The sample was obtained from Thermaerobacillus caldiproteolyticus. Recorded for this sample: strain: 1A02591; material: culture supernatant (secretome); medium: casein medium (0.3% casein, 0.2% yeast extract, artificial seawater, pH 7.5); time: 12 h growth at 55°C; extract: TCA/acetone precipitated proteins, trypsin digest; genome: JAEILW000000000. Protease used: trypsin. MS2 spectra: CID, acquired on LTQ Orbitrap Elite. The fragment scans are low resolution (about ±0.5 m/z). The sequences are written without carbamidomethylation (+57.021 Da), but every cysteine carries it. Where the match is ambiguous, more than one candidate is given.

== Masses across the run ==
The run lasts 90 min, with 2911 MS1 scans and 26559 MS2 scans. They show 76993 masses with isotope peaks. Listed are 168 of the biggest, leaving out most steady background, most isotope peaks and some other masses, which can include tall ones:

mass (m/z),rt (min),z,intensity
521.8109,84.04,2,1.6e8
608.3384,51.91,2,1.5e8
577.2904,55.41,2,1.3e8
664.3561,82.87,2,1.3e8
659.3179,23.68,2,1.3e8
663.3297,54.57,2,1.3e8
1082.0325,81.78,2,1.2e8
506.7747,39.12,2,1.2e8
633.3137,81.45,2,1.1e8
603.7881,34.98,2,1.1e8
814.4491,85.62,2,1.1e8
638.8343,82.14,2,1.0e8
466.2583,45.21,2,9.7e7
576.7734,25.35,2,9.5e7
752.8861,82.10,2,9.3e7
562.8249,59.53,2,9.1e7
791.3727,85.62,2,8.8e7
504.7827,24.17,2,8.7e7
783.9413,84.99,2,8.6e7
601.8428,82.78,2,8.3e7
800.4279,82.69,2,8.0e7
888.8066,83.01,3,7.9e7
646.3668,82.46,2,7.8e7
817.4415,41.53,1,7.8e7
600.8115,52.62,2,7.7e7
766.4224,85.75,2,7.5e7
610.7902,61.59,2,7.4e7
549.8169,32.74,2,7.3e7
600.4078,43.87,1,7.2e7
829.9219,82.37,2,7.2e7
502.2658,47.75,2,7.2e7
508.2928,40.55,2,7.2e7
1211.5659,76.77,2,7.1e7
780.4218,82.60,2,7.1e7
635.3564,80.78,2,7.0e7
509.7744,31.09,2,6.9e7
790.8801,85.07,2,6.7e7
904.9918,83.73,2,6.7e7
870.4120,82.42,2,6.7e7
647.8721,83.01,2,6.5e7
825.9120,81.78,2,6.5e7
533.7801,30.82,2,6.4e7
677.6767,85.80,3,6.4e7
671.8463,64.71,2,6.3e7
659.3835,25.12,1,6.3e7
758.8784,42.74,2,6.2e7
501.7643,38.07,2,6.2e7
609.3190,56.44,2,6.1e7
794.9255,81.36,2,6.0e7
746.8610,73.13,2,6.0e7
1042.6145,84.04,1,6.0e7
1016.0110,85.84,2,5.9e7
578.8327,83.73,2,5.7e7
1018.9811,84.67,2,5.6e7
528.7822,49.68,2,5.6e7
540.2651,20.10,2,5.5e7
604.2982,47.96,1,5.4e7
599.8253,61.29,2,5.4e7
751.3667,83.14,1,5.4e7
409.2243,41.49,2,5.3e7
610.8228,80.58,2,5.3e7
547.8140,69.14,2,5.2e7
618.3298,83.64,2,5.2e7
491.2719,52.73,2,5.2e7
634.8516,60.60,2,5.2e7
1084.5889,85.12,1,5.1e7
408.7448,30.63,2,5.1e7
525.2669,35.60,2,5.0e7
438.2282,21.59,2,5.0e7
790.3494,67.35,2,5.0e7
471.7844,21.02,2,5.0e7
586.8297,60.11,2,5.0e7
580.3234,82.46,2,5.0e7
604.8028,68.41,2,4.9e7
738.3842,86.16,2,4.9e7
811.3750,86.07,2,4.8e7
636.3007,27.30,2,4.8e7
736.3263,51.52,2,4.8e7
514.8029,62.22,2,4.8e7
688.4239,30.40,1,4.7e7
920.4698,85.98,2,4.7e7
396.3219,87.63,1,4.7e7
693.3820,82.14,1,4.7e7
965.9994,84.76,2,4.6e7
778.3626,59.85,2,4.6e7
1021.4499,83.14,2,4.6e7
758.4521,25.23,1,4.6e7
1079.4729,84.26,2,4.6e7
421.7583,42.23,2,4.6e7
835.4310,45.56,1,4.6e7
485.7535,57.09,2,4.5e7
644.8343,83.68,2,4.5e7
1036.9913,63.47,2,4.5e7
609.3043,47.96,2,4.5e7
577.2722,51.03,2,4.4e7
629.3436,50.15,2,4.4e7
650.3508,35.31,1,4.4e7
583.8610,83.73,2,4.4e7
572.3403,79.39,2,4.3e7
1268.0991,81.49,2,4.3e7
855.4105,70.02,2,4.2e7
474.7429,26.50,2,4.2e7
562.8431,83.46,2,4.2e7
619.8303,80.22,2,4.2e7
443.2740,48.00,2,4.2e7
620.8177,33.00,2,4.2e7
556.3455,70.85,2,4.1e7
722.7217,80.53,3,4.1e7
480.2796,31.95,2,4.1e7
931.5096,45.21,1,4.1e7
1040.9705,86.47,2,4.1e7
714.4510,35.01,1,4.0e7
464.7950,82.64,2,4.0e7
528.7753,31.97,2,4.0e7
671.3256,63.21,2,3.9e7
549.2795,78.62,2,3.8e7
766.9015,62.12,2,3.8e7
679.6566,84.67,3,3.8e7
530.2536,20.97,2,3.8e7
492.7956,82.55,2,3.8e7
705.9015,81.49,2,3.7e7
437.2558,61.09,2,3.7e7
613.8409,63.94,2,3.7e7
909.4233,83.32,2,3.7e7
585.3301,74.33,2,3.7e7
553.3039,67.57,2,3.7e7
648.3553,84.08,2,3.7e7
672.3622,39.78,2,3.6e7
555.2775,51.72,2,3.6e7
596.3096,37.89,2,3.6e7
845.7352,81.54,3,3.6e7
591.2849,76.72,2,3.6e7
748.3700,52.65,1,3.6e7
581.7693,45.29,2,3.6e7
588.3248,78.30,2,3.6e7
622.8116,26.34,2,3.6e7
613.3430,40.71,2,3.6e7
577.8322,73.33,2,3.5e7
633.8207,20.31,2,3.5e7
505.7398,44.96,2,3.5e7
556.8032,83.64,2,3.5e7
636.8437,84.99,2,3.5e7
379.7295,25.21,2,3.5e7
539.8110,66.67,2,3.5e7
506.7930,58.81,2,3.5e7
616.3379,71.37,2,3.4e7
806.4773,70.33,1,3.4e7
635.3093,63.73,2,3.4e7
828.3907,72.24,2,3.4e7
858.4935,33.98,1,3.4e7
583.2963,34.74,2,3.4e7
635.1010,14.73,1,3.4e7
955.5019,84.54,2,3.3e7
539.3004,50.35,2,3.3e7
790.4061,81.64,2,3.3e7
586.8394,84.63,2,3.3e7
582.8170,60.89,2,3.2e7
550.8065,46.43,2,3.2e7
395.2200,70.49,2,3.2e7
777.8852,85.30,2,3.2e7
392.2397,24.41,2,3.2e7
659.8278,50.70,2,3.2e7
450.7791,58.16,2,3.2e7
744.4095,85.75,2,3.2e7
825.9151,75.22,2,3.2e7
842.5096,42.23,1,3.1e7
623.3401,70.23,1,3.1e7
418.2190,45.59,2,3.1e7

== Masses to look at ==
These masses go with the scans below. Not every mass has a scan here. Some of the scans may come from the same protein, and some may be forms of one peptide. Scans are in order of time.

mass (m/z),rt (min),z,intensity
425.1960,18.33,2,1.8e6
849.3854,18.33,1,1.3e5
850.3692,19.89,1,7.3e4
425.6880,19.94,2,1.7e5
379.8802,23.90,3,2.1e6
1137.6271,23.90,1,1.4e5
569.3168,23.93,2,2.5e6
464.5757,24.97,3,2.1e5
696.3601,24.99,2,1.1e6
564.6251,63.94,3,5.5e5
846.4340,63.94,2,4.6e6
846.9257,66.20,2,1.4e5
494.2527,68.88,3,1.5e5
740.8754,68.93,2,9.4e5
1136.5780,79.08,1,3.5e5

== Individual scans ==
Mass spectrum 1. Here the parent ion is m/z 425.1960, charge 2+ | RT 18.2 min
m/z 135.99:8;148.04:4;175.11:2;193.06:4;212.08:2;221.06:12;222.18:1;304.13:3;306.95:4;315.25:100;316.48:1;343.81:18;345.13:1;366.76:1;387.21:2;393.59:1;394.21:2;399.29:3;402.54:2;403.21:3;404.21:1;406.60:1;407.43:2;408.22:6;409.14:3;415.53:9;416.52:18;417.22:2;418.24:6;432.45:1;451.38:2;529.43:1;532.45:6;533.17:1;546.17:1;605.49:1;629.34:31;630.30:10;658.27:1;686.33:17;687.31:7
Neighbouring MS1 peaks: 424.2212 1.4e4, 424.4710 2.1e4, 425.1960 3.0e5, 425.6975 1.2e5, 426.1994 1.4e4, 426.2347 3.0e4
Assignments: y(1) (175.11), a(2) (193.06), b(2) (221.06), y(2) (304.13), y(5)²⁺ (315.25), y(6)²⁺ (343.81), p-H2O²⁺ (416.52), y(3) (418.24), y(5) (629.34), y(5)+i (630.30), y(6) (686.33), y(6)+i (687.31)
Top hit: YGPNNER (98%)
From: Small ribosomal subunit protein uS8 (rpsH, A0A7V9ZA42, Thermaerobacillus caldiproteolyticus)

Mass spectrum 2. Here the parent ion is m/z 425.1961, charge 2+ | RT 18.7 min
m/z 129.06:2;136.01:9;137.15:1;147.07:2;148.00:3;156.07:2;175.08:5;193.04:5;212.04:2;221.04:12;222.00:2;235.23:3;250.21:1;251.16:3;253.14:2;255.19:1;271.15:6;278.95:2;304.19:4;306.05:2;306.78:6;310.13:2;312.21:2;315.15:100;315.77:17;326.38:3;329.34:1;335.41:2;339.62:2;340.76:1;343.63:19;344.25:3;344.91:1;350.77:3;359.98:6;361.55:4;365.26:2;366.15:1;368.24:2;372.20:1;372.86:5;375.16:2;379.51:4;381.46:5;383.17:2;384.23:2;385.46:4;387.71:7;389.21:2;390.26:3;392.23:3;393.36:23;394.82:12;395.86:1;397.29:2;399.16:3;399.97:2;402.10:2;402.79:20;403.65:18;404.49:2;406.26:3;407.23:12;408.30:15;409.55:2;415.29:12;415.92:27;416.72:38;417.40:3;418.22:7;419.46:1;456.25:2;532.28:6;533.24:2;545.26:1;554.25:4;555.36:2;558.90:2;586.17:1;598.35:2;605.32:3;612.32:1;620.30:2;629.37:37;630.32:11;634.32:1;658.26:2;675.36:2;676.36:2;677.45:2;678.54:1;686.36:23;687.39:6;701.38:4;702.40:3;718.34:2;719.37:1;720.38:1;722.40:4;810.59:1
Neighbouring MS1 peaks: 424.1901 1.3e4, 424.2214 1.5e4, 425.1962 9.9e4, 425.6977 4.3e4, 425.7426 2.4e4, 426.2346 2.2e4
The same precursor as scan 1. Shared peaks include that scan's b(2), y(1), y(2), y(3), y(5), y(5)²⁺, y(6) and y(6)²⁺.
Assignments: y(1) (175.08), a(2) (193.04), b(2) (221.04), y(2) (304.19), y(5)²⁺ (315.15), y(6)²⁺ (343.63), y(3) (418.22), y(4) (532.28), y(4)+i (533.24), y(5) (629.37), y(5)+i (630.32), b(6)-NH3 (658.26), b(6) (675.36), y(6) (686.36), y(6)+i (687.39)
Top hit: YGPNNER (95%)
From: Small ribosomal subunit protein uS8 (rpsH, A0A7V9ZA42, Thermaerobacillus caldiproteolyticus)

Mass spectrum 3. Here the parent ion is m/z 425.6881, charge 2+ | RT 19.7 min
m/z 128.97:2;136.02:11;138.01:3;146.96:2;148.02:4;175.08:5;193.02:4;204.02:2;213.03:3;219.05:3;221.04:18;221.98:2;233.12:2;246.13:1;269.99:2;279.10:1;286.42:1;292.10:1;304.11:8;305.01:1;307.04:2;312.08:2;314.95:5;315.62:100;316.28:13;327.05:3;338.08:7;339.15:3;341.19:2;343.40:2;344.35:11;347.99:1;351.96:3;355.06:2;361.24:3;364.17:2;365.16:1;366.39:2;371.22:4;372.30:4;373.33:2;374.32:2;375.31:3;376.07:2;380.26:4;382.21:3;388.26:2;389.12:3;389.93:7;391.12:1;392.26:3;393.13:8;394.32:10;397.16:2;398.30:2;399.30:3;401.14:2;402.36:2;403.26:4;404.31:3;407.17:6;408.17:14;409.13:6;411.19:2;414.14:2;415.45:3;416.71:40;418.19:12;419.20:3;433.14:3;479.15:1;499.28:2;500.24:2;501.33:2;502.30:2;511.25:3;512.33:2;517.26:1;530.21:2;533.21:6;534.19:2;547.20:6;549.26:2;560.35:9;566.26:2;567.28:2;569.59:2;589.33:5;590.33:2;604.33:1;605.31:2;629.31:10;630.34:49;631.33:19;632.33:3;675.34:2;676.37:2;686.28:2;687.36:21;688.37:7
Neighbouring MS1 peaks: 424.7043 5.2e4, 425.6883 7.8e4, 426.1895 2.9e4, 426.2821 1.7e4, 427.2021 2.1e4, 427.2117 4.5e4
Against scan 2, this peptide measures about 0.98 Da heavier. Shared peaks include that scan's b(2), y(1), y(2), y(3) and y(5)²⁺.
Assignments: y(1) (175.08), a(2) (193.02), b(2) (221.04), y(2) (304.11), y(5)²⁺ (315.62), y(6)²⁺ (344.35), p-H2O²⁺ (416.71), y(3) (418.19), y(3)+i (419.20), b(4) (433.14), y(4) (533.21), y(4)+i (534.19), b(5) (547.20), y(5) (630.34), y(5)+i (631.33), y(6) (687.36), y(6)+i (688.37)
Top hit: YGPN[+0.9840]NER (70%); YGPNN[+0.9840]ER (25%)
From: Small ribosomal subunit protein uS8 (rpsH, A0A7V9ZA42, Thermaerobacillus caldiproteolyticus)

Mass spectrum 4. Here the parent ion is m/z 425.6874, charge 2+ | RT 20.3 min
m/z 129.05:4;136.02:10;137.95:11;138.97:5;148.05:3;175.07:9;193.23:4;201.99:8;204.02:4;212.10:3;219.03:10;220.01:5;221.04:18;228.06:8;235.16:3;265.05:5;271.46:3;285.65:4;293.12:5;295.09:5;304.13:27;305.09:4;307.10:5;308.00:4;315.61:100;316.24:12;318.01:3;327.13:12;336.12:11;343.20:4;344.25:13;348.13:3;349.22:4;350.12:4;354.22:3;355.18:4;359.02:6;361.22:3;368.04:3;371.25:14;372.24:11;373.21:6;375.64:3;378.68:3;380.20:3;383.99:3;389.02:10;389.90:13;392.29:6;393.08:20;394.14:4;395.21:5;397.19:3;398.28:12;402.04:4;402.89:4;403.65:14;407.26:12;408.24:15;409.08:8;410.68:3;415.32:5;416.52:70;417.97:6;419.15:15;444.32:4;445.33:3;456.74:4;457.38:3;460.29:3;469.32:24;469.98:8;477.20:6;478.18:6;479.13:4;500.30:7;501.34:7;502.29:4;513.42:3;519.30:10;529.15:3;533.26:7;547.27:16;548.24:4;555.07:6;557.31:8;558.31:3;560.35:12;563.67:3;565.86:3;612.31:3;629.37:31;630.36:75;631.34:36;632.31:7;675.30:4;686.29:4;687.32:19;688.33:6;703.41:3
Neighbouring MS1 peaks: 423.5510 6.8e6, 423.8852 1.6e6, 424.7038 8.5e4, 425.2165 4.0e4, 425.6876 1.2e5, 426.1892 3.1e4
Against scan 2, this peptide measures about 0.98 Da heavier. Shared peaks include that scan's b(2), y(1), y(2) and y(5)²⁺.
Assignments: y(1) (175.07), b(2) (221.04), y(2) (304.13), y(5)²⁺ (315.61), y(6)²⁺ (344.25), p-H2O²⁺ (416.52), y(3) (419.15), b(5)-H2O (529.15), y(4) (533.26), b(5) (547.27), b(5)+i (548.24), y(5)-H2O (612.31), y(5) (630.36), y(5)+i (631.34), y(6) (687.32), y(6)+i (688.33)
Top hit: YGPNN[+0.9840]ER (95%)
From: Small ribosomal subunit protein uS8 (rpsH, A0A7V9ZA42, Thermaerobacillus caldiproteolyticus)

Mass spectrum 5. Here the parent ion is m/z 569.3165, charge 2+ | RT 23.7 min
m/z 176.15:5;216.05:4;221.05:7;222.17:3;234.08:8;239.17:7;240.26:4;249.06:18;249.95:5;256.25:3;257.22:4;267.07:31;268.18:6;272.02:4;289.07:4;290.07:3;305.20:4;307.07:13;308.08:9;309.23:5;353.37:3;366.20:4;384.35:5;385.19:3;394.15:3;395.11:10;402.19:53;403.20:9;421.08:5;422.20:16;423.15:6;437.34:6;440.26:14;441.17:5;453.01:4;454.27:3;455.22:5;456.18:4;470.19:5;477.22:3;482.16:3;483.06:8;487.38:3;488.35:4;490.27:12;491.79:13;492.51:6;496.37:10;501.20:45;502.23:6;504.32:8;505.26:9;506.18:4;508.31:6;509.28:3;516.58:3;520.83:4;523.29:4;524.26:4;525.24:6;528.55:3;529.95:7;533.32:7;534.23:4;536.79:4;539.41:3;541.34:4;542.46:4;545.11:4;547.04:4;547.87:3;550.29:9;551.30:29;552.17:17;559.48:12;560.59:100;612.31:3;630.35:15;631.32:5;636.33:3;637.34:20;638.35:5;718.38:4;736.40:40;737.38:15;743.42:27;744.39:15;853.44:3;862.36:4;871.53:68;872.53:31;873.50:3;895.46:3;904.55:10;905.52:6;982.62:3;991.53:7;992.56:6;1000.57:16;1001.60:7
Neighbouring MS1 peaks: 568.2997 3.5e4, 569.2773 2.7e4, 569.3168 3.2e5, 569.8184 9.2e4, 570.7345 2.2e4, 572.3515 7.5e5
Assignments: y(2) (234.08), a(2) (239.17), b(2)-H2O (249.06), b(2) (267.07), y(3) (305.20), b(3) (395.11), y(4) (402.19), y(4)+i (403.20), b(4)-H2O (490.27), y(9)-H2O²⁺ (491.79), b(9)²⁺ (496.37), y(5) (501.20), y(5)+i (502.23), b(4) (508.31), p-H2O²⁺ (560.59), y(6)-H2O (612.31), y(6) (630.35), y(6)+i (631.32), b(5) (637.34), b(5)+i (638.35), b(6)-H2O (718.38), b(6) (736.40), b(6)+i (737.38), y(7) (743.42), y(7)+i (744.39), y(8) (871.53), y(8)+i (872.53), b(8) (904.55), b(8)+i (905.52), y(9)-H2O (982.62), b(9) (991.53), y(9) (1000.57), y(9)+i (1001.60)
Top hit: HEKLEVPASK (99%)
From: Small ribosomal subunit protein uS8 (rpsH, A0A7V9ZA42, Thermaerobacillus caldiproteolyticus)

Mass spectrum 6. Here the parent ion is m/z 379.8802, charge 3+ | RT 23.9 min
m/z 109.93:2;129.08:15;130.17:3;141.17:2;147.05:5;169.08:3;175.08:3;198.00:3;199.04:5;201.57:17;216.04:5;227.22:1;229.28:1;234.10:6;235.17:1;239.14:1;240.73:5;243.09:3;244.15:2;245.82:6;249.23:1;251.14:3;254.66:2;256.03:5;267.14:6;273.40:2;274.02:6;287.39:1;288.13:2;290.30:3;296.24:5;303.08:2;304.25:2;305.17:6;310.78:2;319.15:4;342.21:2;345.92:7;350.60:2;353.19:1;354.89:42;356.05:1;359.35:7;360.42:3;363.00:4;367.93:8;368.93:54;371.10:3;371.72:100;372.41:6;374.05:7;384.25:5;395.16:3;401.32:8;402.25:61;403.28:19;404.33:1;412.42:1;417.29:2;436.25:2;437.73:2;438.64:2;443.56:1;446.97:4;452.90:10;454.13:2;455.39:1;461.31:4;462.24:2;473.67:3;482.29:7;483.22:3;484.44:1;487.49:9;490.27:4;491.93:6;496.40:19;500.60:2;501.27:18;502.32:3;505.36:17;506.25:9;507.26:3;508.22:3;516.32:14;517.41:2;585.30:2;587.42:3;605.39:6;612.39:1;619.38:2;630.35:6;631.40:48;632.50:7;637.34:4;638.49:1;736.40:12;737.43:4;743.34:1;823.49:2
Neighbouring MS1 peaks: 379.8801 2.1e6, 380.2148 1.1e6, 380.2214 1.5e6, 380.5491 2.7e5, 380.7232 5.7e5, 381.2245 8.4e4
Same neutral mass as scan 5, in a different charge state and at about the same time. Recurring here: scan 5's b(5), b(6), b(9)²⁺, y(2), y(3), y(4), y(5) and y(6).
Assignments: y(1)-H2O (129.08), y(1) (147.05), y(4)²⁺ (201.57), y(2) (234.10), b(2) (267.14), y(3) (305.17), b(6)²⁺ (368.93), y(7)²⁺ (371.72), y(4)-H2O (384.25), b(3) (395.16), y(4) (402.25), y(4)+i (403.28), b(8)²⁺ (452.90), b(9)-H2O²⁺ (487.49), b(9)²⁺ (496.40), y(5) (501.27), y(5)+i (502.32), b(4) (508.22), y(6) (630.35), b(5) (637.34), b(5)+i (638.49), b(6) (736.40), b(6)+i (737.43)
Top hit: HEKLEVPASK (99%)
From: Small ribosomal subunit protein uS8 (rpsH, A0A7V9ZA42, Thermaerobacillus caldiproteolyticus)

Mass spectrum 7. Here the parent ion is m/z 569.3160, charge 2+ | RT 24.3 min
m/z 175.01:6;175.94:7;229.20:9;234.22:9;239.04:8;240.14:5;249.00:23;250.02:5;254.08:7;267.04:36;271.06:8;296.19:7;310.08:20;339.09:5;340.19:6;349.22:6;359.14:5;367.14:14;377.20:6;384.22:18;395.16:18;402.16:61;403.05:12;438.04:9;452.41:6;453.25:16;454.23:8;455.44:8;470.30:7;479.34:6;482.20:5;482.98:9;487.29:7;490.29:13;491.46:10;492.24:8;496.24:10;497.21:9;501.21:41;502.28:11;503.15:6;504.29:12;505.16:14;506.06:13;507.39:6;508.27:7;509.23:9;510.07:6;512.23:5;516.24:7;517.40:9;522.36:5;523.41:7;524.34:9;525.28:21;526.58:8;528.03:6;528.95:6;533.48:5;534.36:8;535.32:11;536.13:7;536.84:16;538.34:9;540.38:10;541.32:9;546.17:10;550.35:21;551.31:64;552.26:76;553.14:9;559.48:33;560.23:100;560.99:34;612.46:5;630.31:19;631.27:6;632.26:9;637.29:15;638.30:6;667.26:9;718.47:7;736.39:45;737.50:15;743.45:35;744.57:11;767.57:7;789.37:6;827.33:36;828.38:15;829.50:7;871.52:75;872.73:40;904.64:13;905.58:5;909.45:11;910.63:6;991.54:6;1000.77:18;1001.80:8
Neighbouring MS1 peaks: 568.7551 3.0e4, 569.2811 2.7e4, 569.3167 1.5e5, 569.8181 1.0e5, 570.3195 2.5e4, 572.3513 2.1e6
The same precursor as scan 5. Recurring here: scan 5's b(6), b(9), y(2), y(4), y(5), y(6), y(7) and y(8).
Assignments: y(2) (234.22), a(2) (239.04), b(2)-H2O (249.00), b(2) (267.04), a(3) (367.14), b(3)-H2O (377.20), y(4)-H2O (384.22), b(3) (395.16), y(4) (402.16), y(4)+i (403.05), b(4)-H2O (490.29), y(5) (501.21), y(5)+i (502.28), b(4) (508.27), p-H2O²⁺ (560.23), y(6) (630.31), y(6)+i (631.27), b(5) (637.29), b(5)+i (638.30), b(6) (736.39), b(6)+i (737.50), y(7) (743.45), y(7)+i (744.57), y(8) (871.52), b(9) (991.54)
Top hit: HEKLEVPASK (99%)
From: Small ribosomal subunit protein uS8 (rpsH, A0A7V9ZA42, Thermaerobacillus caldiproteolyticus)

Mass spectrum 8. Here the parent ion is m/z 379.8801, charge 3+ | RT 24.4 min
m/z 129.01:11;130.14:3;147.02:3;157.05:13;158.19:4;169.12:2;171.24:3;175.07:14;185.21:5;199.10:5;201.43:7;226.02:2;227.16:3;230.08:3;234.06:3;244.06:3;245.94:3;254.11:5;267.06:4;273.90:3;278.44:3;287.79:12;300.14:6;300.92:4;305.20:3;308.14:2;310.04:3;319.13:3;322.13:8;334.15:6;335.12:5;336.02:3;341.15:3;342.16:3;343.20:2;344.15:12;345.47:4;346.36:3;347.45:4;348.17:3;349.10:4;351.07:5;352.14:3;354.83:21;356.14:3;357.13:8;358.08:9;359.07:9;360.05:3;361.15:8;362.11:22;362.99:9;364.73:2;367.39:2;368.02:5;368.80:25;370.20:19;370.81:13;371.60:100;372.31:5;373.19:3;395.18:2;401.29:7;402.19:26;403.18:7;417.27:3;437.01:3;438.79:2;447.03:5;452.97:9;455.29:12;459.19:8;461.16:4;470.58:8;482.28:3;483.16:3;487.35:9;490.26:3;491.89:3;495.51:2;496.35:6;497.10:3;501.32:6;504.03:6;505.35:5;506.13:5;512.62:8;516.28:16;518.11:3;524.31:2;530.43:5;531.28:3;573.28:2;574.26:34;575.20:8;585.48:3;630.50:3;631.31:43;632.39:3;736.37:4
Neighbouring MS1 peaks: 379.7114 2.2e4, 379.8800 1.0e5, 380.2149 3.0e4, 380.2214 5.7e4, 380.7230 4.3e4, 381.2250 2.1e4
The same neutral mass as scan 5, at another charge. The peaks in common include scan 5's b(2), b(3), b(6), y(2), y(3), y(4) and y(5).
Assignments: y(1)-H2O (129.01), y(1) (147.02), y(2) (234.06), b(2) (267.06), y(3) (305.20), b(6)²⁺ (368.80), b(3) (395.18), y(4) (402.19), y(4)+i (403.18), b(8)²⁺ (452.97), b(9)-H2O²⁺ (487.35), y(5) (501.32), b(6) (736.37)
Top hit: HEKLEVPASK (99%)
From: Small ribosomal subunit protein uS8 (rpsH, A0A7V9ZA42, Thermaerobacillus caldiproteolyticus)

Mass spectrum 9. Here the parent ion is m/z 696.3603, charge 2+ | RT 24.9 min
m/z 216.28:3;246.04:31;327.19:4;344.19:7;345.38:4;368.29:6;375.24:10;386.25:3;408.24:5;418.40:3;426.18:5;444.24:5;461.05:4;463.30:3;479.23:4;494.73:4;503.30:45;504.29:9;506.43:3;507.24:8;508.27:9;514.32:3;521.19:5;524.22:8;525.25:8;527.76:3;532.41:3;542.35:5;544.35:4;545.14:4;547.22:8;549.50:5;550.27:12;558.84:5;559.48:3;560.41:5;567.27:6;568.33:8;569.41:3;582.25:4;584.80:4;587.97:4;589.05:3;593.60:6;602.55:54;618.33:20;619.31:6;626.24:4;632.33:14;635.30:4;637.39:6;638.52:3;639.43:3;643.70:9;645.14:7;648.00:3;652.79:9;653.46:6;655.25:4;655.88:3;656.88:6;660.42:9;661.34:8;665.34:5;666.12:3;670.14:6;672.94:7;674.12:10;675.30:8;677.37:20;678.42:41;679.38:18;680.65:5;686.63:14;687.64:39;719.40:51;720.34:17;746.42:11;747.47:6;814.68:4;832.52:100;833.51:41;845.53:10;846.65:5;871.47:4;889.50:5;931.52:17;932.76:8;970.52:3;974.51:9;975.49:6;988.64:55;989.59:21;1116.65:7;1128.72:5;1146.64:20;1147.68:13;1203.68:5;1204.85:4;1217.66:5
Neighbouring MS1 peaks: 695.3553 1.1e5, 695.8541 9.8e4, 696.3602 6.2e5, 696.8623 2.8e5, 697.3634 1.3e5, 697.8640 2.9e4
Assignments: y(2) (246.04), y(3) (375.24), b(4)-H2O (386.25), b(5)-NH3 (444.24), y(4) (503.30), y(4)+i (504.29), b(6)-H2O (542.35), b(6) (560.41), y(11)²⁺ (602.55), y(5) (618.33), y(5)+i (619.31), y(12)²⁺ (652.79), p-H2O²⁺ (687.64), y(6) (719.40), y(6)+i (720.34), a(8) (746.42), y(7) (832.52), y(7)+i (833.51), b(9)-H2O (871.47), b(9) (889.50), y(8) (931.52), y(9)-H2O (970.52), y(9) (988.64), y(9)+i (989.59), y(10) (1116.65), b(11) (1146.64), b(11)+i (1147.68), y(11) (1203.68), y(11)+i (1204.85), b(12) (1217.66)
Top hit: STSQGVLTDKEAR (99%)
From: Small ribosomal subunit protein uS8 (rpsH, A0A7V9ZA42, Thermaerobacillus caldiproteolyticus)

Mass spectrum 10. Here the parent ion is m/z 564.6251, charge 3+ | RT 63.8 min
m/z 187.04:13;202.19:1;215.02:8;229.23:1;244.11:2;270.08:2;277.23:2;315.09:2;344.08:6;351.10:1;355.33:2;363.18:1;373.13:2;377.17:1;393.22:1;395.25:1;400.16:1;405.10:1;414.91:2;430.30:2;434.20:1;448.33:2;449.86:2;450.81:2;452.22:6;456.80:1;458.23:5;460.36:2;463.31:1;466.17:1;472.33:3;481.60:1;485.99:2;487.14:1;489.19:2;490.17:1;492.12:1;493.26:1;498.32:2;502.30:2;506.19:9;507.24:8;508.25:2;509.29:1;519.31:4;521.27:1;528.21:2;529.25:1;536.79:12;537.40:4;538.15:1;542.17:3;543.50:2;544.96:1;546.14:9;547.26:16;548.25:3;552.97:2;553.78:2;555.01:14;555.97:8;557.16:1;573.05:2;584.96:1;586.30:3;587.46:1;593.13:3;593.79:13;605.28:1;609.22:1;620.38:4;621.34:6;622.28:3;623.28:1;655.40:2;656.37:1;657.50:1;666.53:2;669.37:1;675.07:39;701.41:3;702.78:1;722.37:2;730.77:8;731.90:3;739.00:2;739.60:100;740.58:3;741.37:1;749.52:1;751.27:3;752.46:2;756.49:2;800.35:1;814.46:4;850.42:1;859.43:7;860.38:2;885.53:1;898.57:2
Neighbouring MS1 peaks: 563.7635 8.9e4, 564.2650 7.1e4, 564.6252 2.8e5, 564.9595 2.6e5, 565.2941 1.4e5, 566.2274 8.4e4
Assignments: a(2) (187.04), b(2) (215.02), b(3) (344.08), y(7)²⁺ (414.91), y(4) (458.23), y(8)²⁺ (472.33), y(9)²⁺ (536.79), b(9)²⁺ (553.78), y(5) (586.30), y(5)+i (587.46), y(10)²⁺ (593.79), b(5) (620.38), y(11)²⁺ (675.07), y(12)²⁺ (739.60)
Top hit: DVEYIEDNKQGILR (99%)
From: Small ribosomal subunit protein uS8 (rpsH, A0A7V9ZA42, Thermaerobacillus caldiproteolyticus)

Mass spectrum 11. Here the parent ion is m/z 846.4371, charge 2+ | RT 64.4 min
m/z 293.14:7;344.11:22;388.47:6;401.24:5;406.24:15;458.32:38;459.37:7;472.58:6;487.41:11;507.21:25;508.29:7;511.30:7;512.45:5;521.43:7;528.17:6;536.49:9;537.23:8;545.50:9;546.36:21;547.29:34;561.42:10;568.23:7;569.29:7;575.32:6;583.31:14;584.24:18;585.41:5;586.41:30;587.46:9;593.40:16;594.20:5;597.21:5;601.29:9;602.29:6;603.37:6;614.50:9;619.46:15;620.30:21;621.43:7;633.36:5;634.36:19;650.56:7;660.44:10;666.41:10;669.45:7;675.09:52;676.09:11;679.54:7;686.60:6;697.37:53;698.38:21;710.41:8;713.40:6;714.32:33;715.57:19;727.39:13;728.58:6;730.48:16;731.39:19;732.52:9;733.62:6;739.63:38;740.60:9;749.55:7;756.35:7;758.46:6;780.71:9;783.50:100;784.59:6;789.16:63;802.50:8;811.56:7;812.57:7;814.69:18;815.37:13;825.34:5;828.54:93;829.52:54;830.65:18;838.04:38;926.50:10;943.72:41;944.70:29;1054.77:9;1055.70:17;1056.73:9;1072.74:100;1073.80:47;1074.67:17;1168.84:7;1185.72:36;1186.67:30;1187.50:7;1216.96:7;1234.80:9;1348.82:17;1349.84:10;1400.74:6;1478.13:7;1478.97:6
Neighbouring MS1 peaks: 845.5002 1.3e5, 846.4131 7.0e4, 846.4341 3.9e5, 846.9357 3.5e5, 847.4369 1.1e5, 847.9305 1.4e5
Same neutral mass as scan 10, at another charge. Shared peaks include that scan's b(3), b(5), y(4), y(5), y(10)²⁺, y(11)²⁺ and y(12)²⁺.
Assignments: b(3) (344.11), y(3) (401.24), y(4) (458.32), y(4)+i (459.37), b(4) (507.21), b(4)+i (508.29), y(5) (586.41), y(5)+i (587.46), y(10)²⁺ (593.40), b(5) (620.30), b(5)+i (621.43), y(11)²⁺ (675.09), y(6) (714.32), b(6)-H2O (731.39), b(6)-H2O+i (732.52), y(12)²⁺ (739.63), y(13)²⁺ (789.16), y(7)-NH3 (811.56), y(7) (828.54), y(7)+i (829.52), y(8)-NH3 (926.50), y(8) (943.72), y(8)+i (944.70), y(9) (1072.74), y(9)+i (1073.80), y(10) (1185.72), y(10)+i (1186.67), y(11) (1348.82), y(11)+i (1349.84)
Top hit: DVEYIEDNKQGILR (99%)
From: Small ribosomal subunit protein uS8 (rpsH, A0A7V9ZA42, Thermaerobacillus caldiproteolyticus)

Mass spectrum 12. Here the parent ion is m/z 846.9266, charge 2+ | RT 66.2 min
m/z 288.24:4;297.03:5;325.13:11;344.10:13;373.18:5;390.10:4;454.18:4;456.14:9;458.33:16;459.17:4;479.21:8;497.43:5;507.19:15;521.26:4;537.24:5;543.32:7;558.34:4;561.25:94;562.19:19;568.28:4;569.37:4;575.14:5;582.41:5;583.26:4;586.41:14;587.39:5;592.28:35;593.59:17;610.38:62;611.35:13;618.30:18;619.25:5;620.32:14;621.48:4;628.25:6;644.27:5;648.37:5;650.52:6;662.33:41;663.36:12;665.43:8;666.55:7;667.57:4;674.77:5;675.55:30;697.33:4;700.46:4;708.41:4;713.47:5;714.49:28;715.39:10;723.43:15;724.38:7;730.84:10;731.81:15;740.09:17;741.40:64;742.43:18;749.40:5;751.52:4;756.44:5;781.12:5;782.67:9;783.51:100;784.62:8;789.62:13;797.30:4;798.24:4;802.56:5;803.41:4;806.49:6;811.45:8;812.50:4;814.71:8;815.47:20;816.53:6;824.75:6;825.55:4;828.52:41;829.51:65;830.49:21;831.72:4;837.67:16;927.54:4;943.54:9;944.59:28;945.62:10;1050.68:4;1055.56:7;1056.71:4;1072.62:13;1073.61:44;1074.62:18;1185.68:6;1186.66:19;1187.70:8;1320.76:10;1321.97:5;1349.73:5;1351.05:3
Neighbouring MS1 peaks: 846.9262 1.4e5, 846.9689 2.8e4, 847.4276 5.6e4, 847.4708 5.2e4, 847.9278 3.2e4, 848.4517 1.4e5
Against scan 11, this peptide measures about 0.98 Da heavier. Recurring here: that scan's b(4), b(5), y(4), y(5), y(6), y(11)²⁺, y(12)²⁺ and y(13)²⁺.
Assignments: y(2) (288.24), b(3) (344.10), y(4) (458.33), y(4)+i (459.17), a(4) (479.21), b(4) (507.19), y(5)-H2O (568.28), y(5)-NH3 (569.37), y(5) (586.41), y(5)+i (587.39), a(5) (592.28), b(10)²⁺ (618.30), b(5) (620.32), b(5)+i (621.48), y(11)²⁺ (675.55), y(6) (714.49), y(6)+i (715.39), y(12)²⁺ (740.09), b(6) (749.40), y(13)²⁺ (789.62), y(7) (829.51), y(7)+i (830.49), y(8)-NH3 (927.54), y(8) (944.59), y(8)+i (945.62), y(9)-H2O (1055.56), y(9)-H2O+i (1056.71), y(9) (1073.61), y(9)+i (1074.62), y(10) (1186.66), y(10)+i (1187.70), y(11) (1349.73)
Top hit: DVEYIEDN[+0.9840]KQGILR (95%)
From: Small ribosomal subunit protein uS8 (rpsH, A0A7V9ZA42, Thermaerobacillus caldiproteolyticus)

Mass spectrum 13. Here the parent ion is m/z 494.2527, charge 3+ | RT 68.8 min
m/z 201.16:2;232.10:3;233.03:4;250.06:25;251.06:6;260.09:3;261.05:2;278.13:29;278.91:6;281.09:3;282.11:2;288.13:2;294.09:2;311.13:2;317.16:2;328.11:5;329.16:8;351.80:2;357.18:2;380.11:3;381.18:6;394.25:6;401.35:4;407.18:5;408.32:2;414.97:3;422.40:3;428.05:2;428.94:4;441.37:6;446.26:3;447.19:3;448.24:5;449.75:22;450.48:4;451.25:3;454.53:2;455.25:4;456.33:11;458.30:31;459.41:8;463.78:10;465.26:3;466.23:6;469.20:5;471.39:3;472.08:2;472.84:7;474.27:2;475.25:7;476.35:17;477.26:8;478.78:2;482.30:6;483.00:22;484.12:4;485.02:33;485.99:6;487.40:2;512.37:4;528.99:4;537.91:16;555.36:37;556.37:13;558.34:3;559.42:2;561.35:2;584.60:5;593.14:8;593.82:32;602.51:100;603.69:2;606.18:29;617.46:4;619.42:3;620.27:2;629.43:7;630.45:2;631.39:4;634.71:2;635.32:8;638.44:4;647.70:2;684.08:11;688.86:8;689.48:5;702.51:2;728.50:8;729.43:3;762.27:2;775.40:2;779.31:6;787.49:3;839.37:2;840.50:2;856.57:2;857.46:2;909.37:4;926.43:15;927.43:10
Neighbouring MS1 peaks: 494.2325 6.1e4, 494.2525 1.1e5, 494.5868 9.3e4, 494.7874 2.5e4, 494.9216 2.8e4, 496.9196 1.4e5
Assignments: a(2) (250.06), b(2) (278.13), y(2) (288.13), y(3) (401.35), b(3) (407.18), b(3)+i (408.32), y(11)³⁺ (456.33), y(4) (458.30), y(4)+i (459.41), b(7)²⁺ (463.78), y(9)²⁺ (537.91), y(5) (555.36), y(5)+i (556.37), y(10)²⁺ (602.51), y(11)²⁺ (684.08), y(6) (702.51), b(6) (779.31), b(7) (926.43), b(7)+i (927.43)
Top hit: NYEEKDFPGLIR (99%)
From: Ribosomal protein S18 acetylase RimI-like enzyme (HNR31_001650, A0A7V9Z6F8, Thermaerobacillus caldiproteolyticus)

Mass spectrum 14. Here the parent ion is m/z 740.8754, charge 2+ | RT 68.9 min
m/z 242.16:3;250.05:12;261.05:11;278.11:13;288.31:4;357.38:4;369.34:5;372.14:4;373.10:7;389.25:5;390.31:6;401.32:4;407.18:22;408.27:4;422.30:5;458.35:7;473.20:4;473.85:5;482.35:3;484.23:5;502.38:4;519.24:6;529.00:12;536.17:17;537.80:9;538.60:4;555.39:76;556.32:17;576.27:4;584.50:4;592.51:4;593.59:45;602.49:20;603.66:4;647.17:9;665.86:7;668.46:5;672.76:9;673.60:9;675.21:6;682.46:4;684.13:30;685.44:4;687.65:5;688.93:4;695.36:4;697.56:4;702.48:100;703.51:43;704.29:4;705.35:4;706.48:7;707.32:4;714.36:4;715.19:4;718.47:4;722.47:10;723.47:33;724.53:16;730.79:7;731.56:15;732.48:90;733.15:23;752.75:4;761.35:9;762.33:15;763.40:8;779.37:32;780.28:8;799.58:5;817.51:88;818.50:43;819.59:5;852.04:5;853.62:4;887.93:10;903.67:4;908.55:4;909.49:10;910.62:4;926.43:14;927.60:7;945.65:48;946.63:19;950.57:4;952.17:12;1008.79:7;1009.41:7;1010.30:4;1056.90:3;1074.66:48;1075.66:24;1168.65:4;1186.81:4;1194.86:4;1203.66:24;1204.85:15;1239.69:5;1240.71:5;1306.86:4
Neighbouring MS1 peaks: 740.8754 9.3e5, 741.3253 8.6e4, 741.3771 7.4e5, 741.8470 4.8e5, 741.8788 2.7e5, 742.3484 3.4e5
Same neutral mass as scan 13, at another charge and at about the same time. Shared peaks include scan 13's y(2), y(3), y(4), y(5), y(6), y(9)²⁺, y(10)²⁺ and y(11)²⁺.
Assignments: a(2) (250.05), b(2)-NH3 (261.05), b(2) (278.11), y(2) (288.31), b(3)-H2O (389.25), y(3) (401.32), b(3) (407.18), b(3)+i (408.27), y(4) (458.35), b(4)-NH3 (519.24), y(9)-H2O²⁺ (529.00), b(4) (536.17), y(9)²⁺ (537.80), y(5) (555.39), y(5)+i (556.32), y(10)²⁺ (602.49), b(5)-NH3 (647.17), y(11)²⁺ (684.13), y(6)-NH3 (685.44), y(6) (702.48), y(6)+i (703.51), b(6)-H2O (761.35), b(6)-NH3 (762.33), b(6)-NH3+i (763.40), b(6) (779.37), b(6)+i (780.28), y(7)-H2O (799.58), y(7) (817.51), y(7)+i (818.50), b(7)-NH3 (909.49), b(7)-NH3+i (910.62), b(7) (926.43), y(8) (945.65), y(8)+i (946.63), y(9) (1074.66), y(9)+i (1075.66), y(10) (1203.66), y(10)+i (1204.85)
Top hit: NYEEKDFPGLIR (99%)
From: Ribosomal protein S18 acetylase RimI-like enzyme (HNR31_001650, A0A7V9Z6F8, Thermaerobacillus caldiproteolyticus)

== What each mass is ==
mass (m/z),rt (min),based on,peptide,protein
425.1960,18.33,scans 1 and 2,YGPNNER,rpsH
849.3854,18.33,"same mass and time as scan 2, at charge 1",YGPNNER,rpsH
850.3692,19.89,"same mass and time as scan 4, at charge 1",YGPNN[+0.9840]ER,rpsH
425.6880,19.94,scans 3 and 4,YGPNN[+0.9840]ER,rpsH
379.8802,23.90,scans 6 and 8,HEKLEVPASK,rpsH
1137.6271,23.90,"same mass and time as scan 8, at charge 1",HEKLEVPASK,rpsH
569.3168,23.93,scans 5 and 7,HEKLEVPASK,rpsH
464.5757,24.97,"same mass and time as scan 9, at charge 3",STSQGVLTDKEAR,rpsH
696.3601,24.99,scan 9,STSQGVLTDKEAR,rpsH
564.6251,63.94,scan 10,DVEYIEDNKQGILR,rpsH
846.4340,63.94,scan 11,DVEYIEDNKQGILR,rpsH
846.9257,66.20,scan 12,DVEYIEDN[+0.9840]KQGILR,rpsH
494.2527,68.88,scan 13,NYEEKDFPGLIR,Ribosomal protein S18 acetylase RimI-like enzyme (A0A7V9Z6F8)
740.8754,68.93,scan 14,NYEEKDFPGLIR,Ribosomal protein S18 acetylase RimI-like enzyme (A0A7V9Z6F8)
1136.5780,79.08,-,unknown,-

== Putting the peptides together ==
- Scans 1, 2, 3, 4, 5, 6, 7, 8, 9, 10, 11 and 12: 4 peptides of Small ribosomal subunit protein uS8 (rpsH, A0A7V9ZA42, Thermaerobacillus caldiproteolyticus). These scans cover residues 22-31, 48-61, 66-72 and 107-119 of its 132 residues.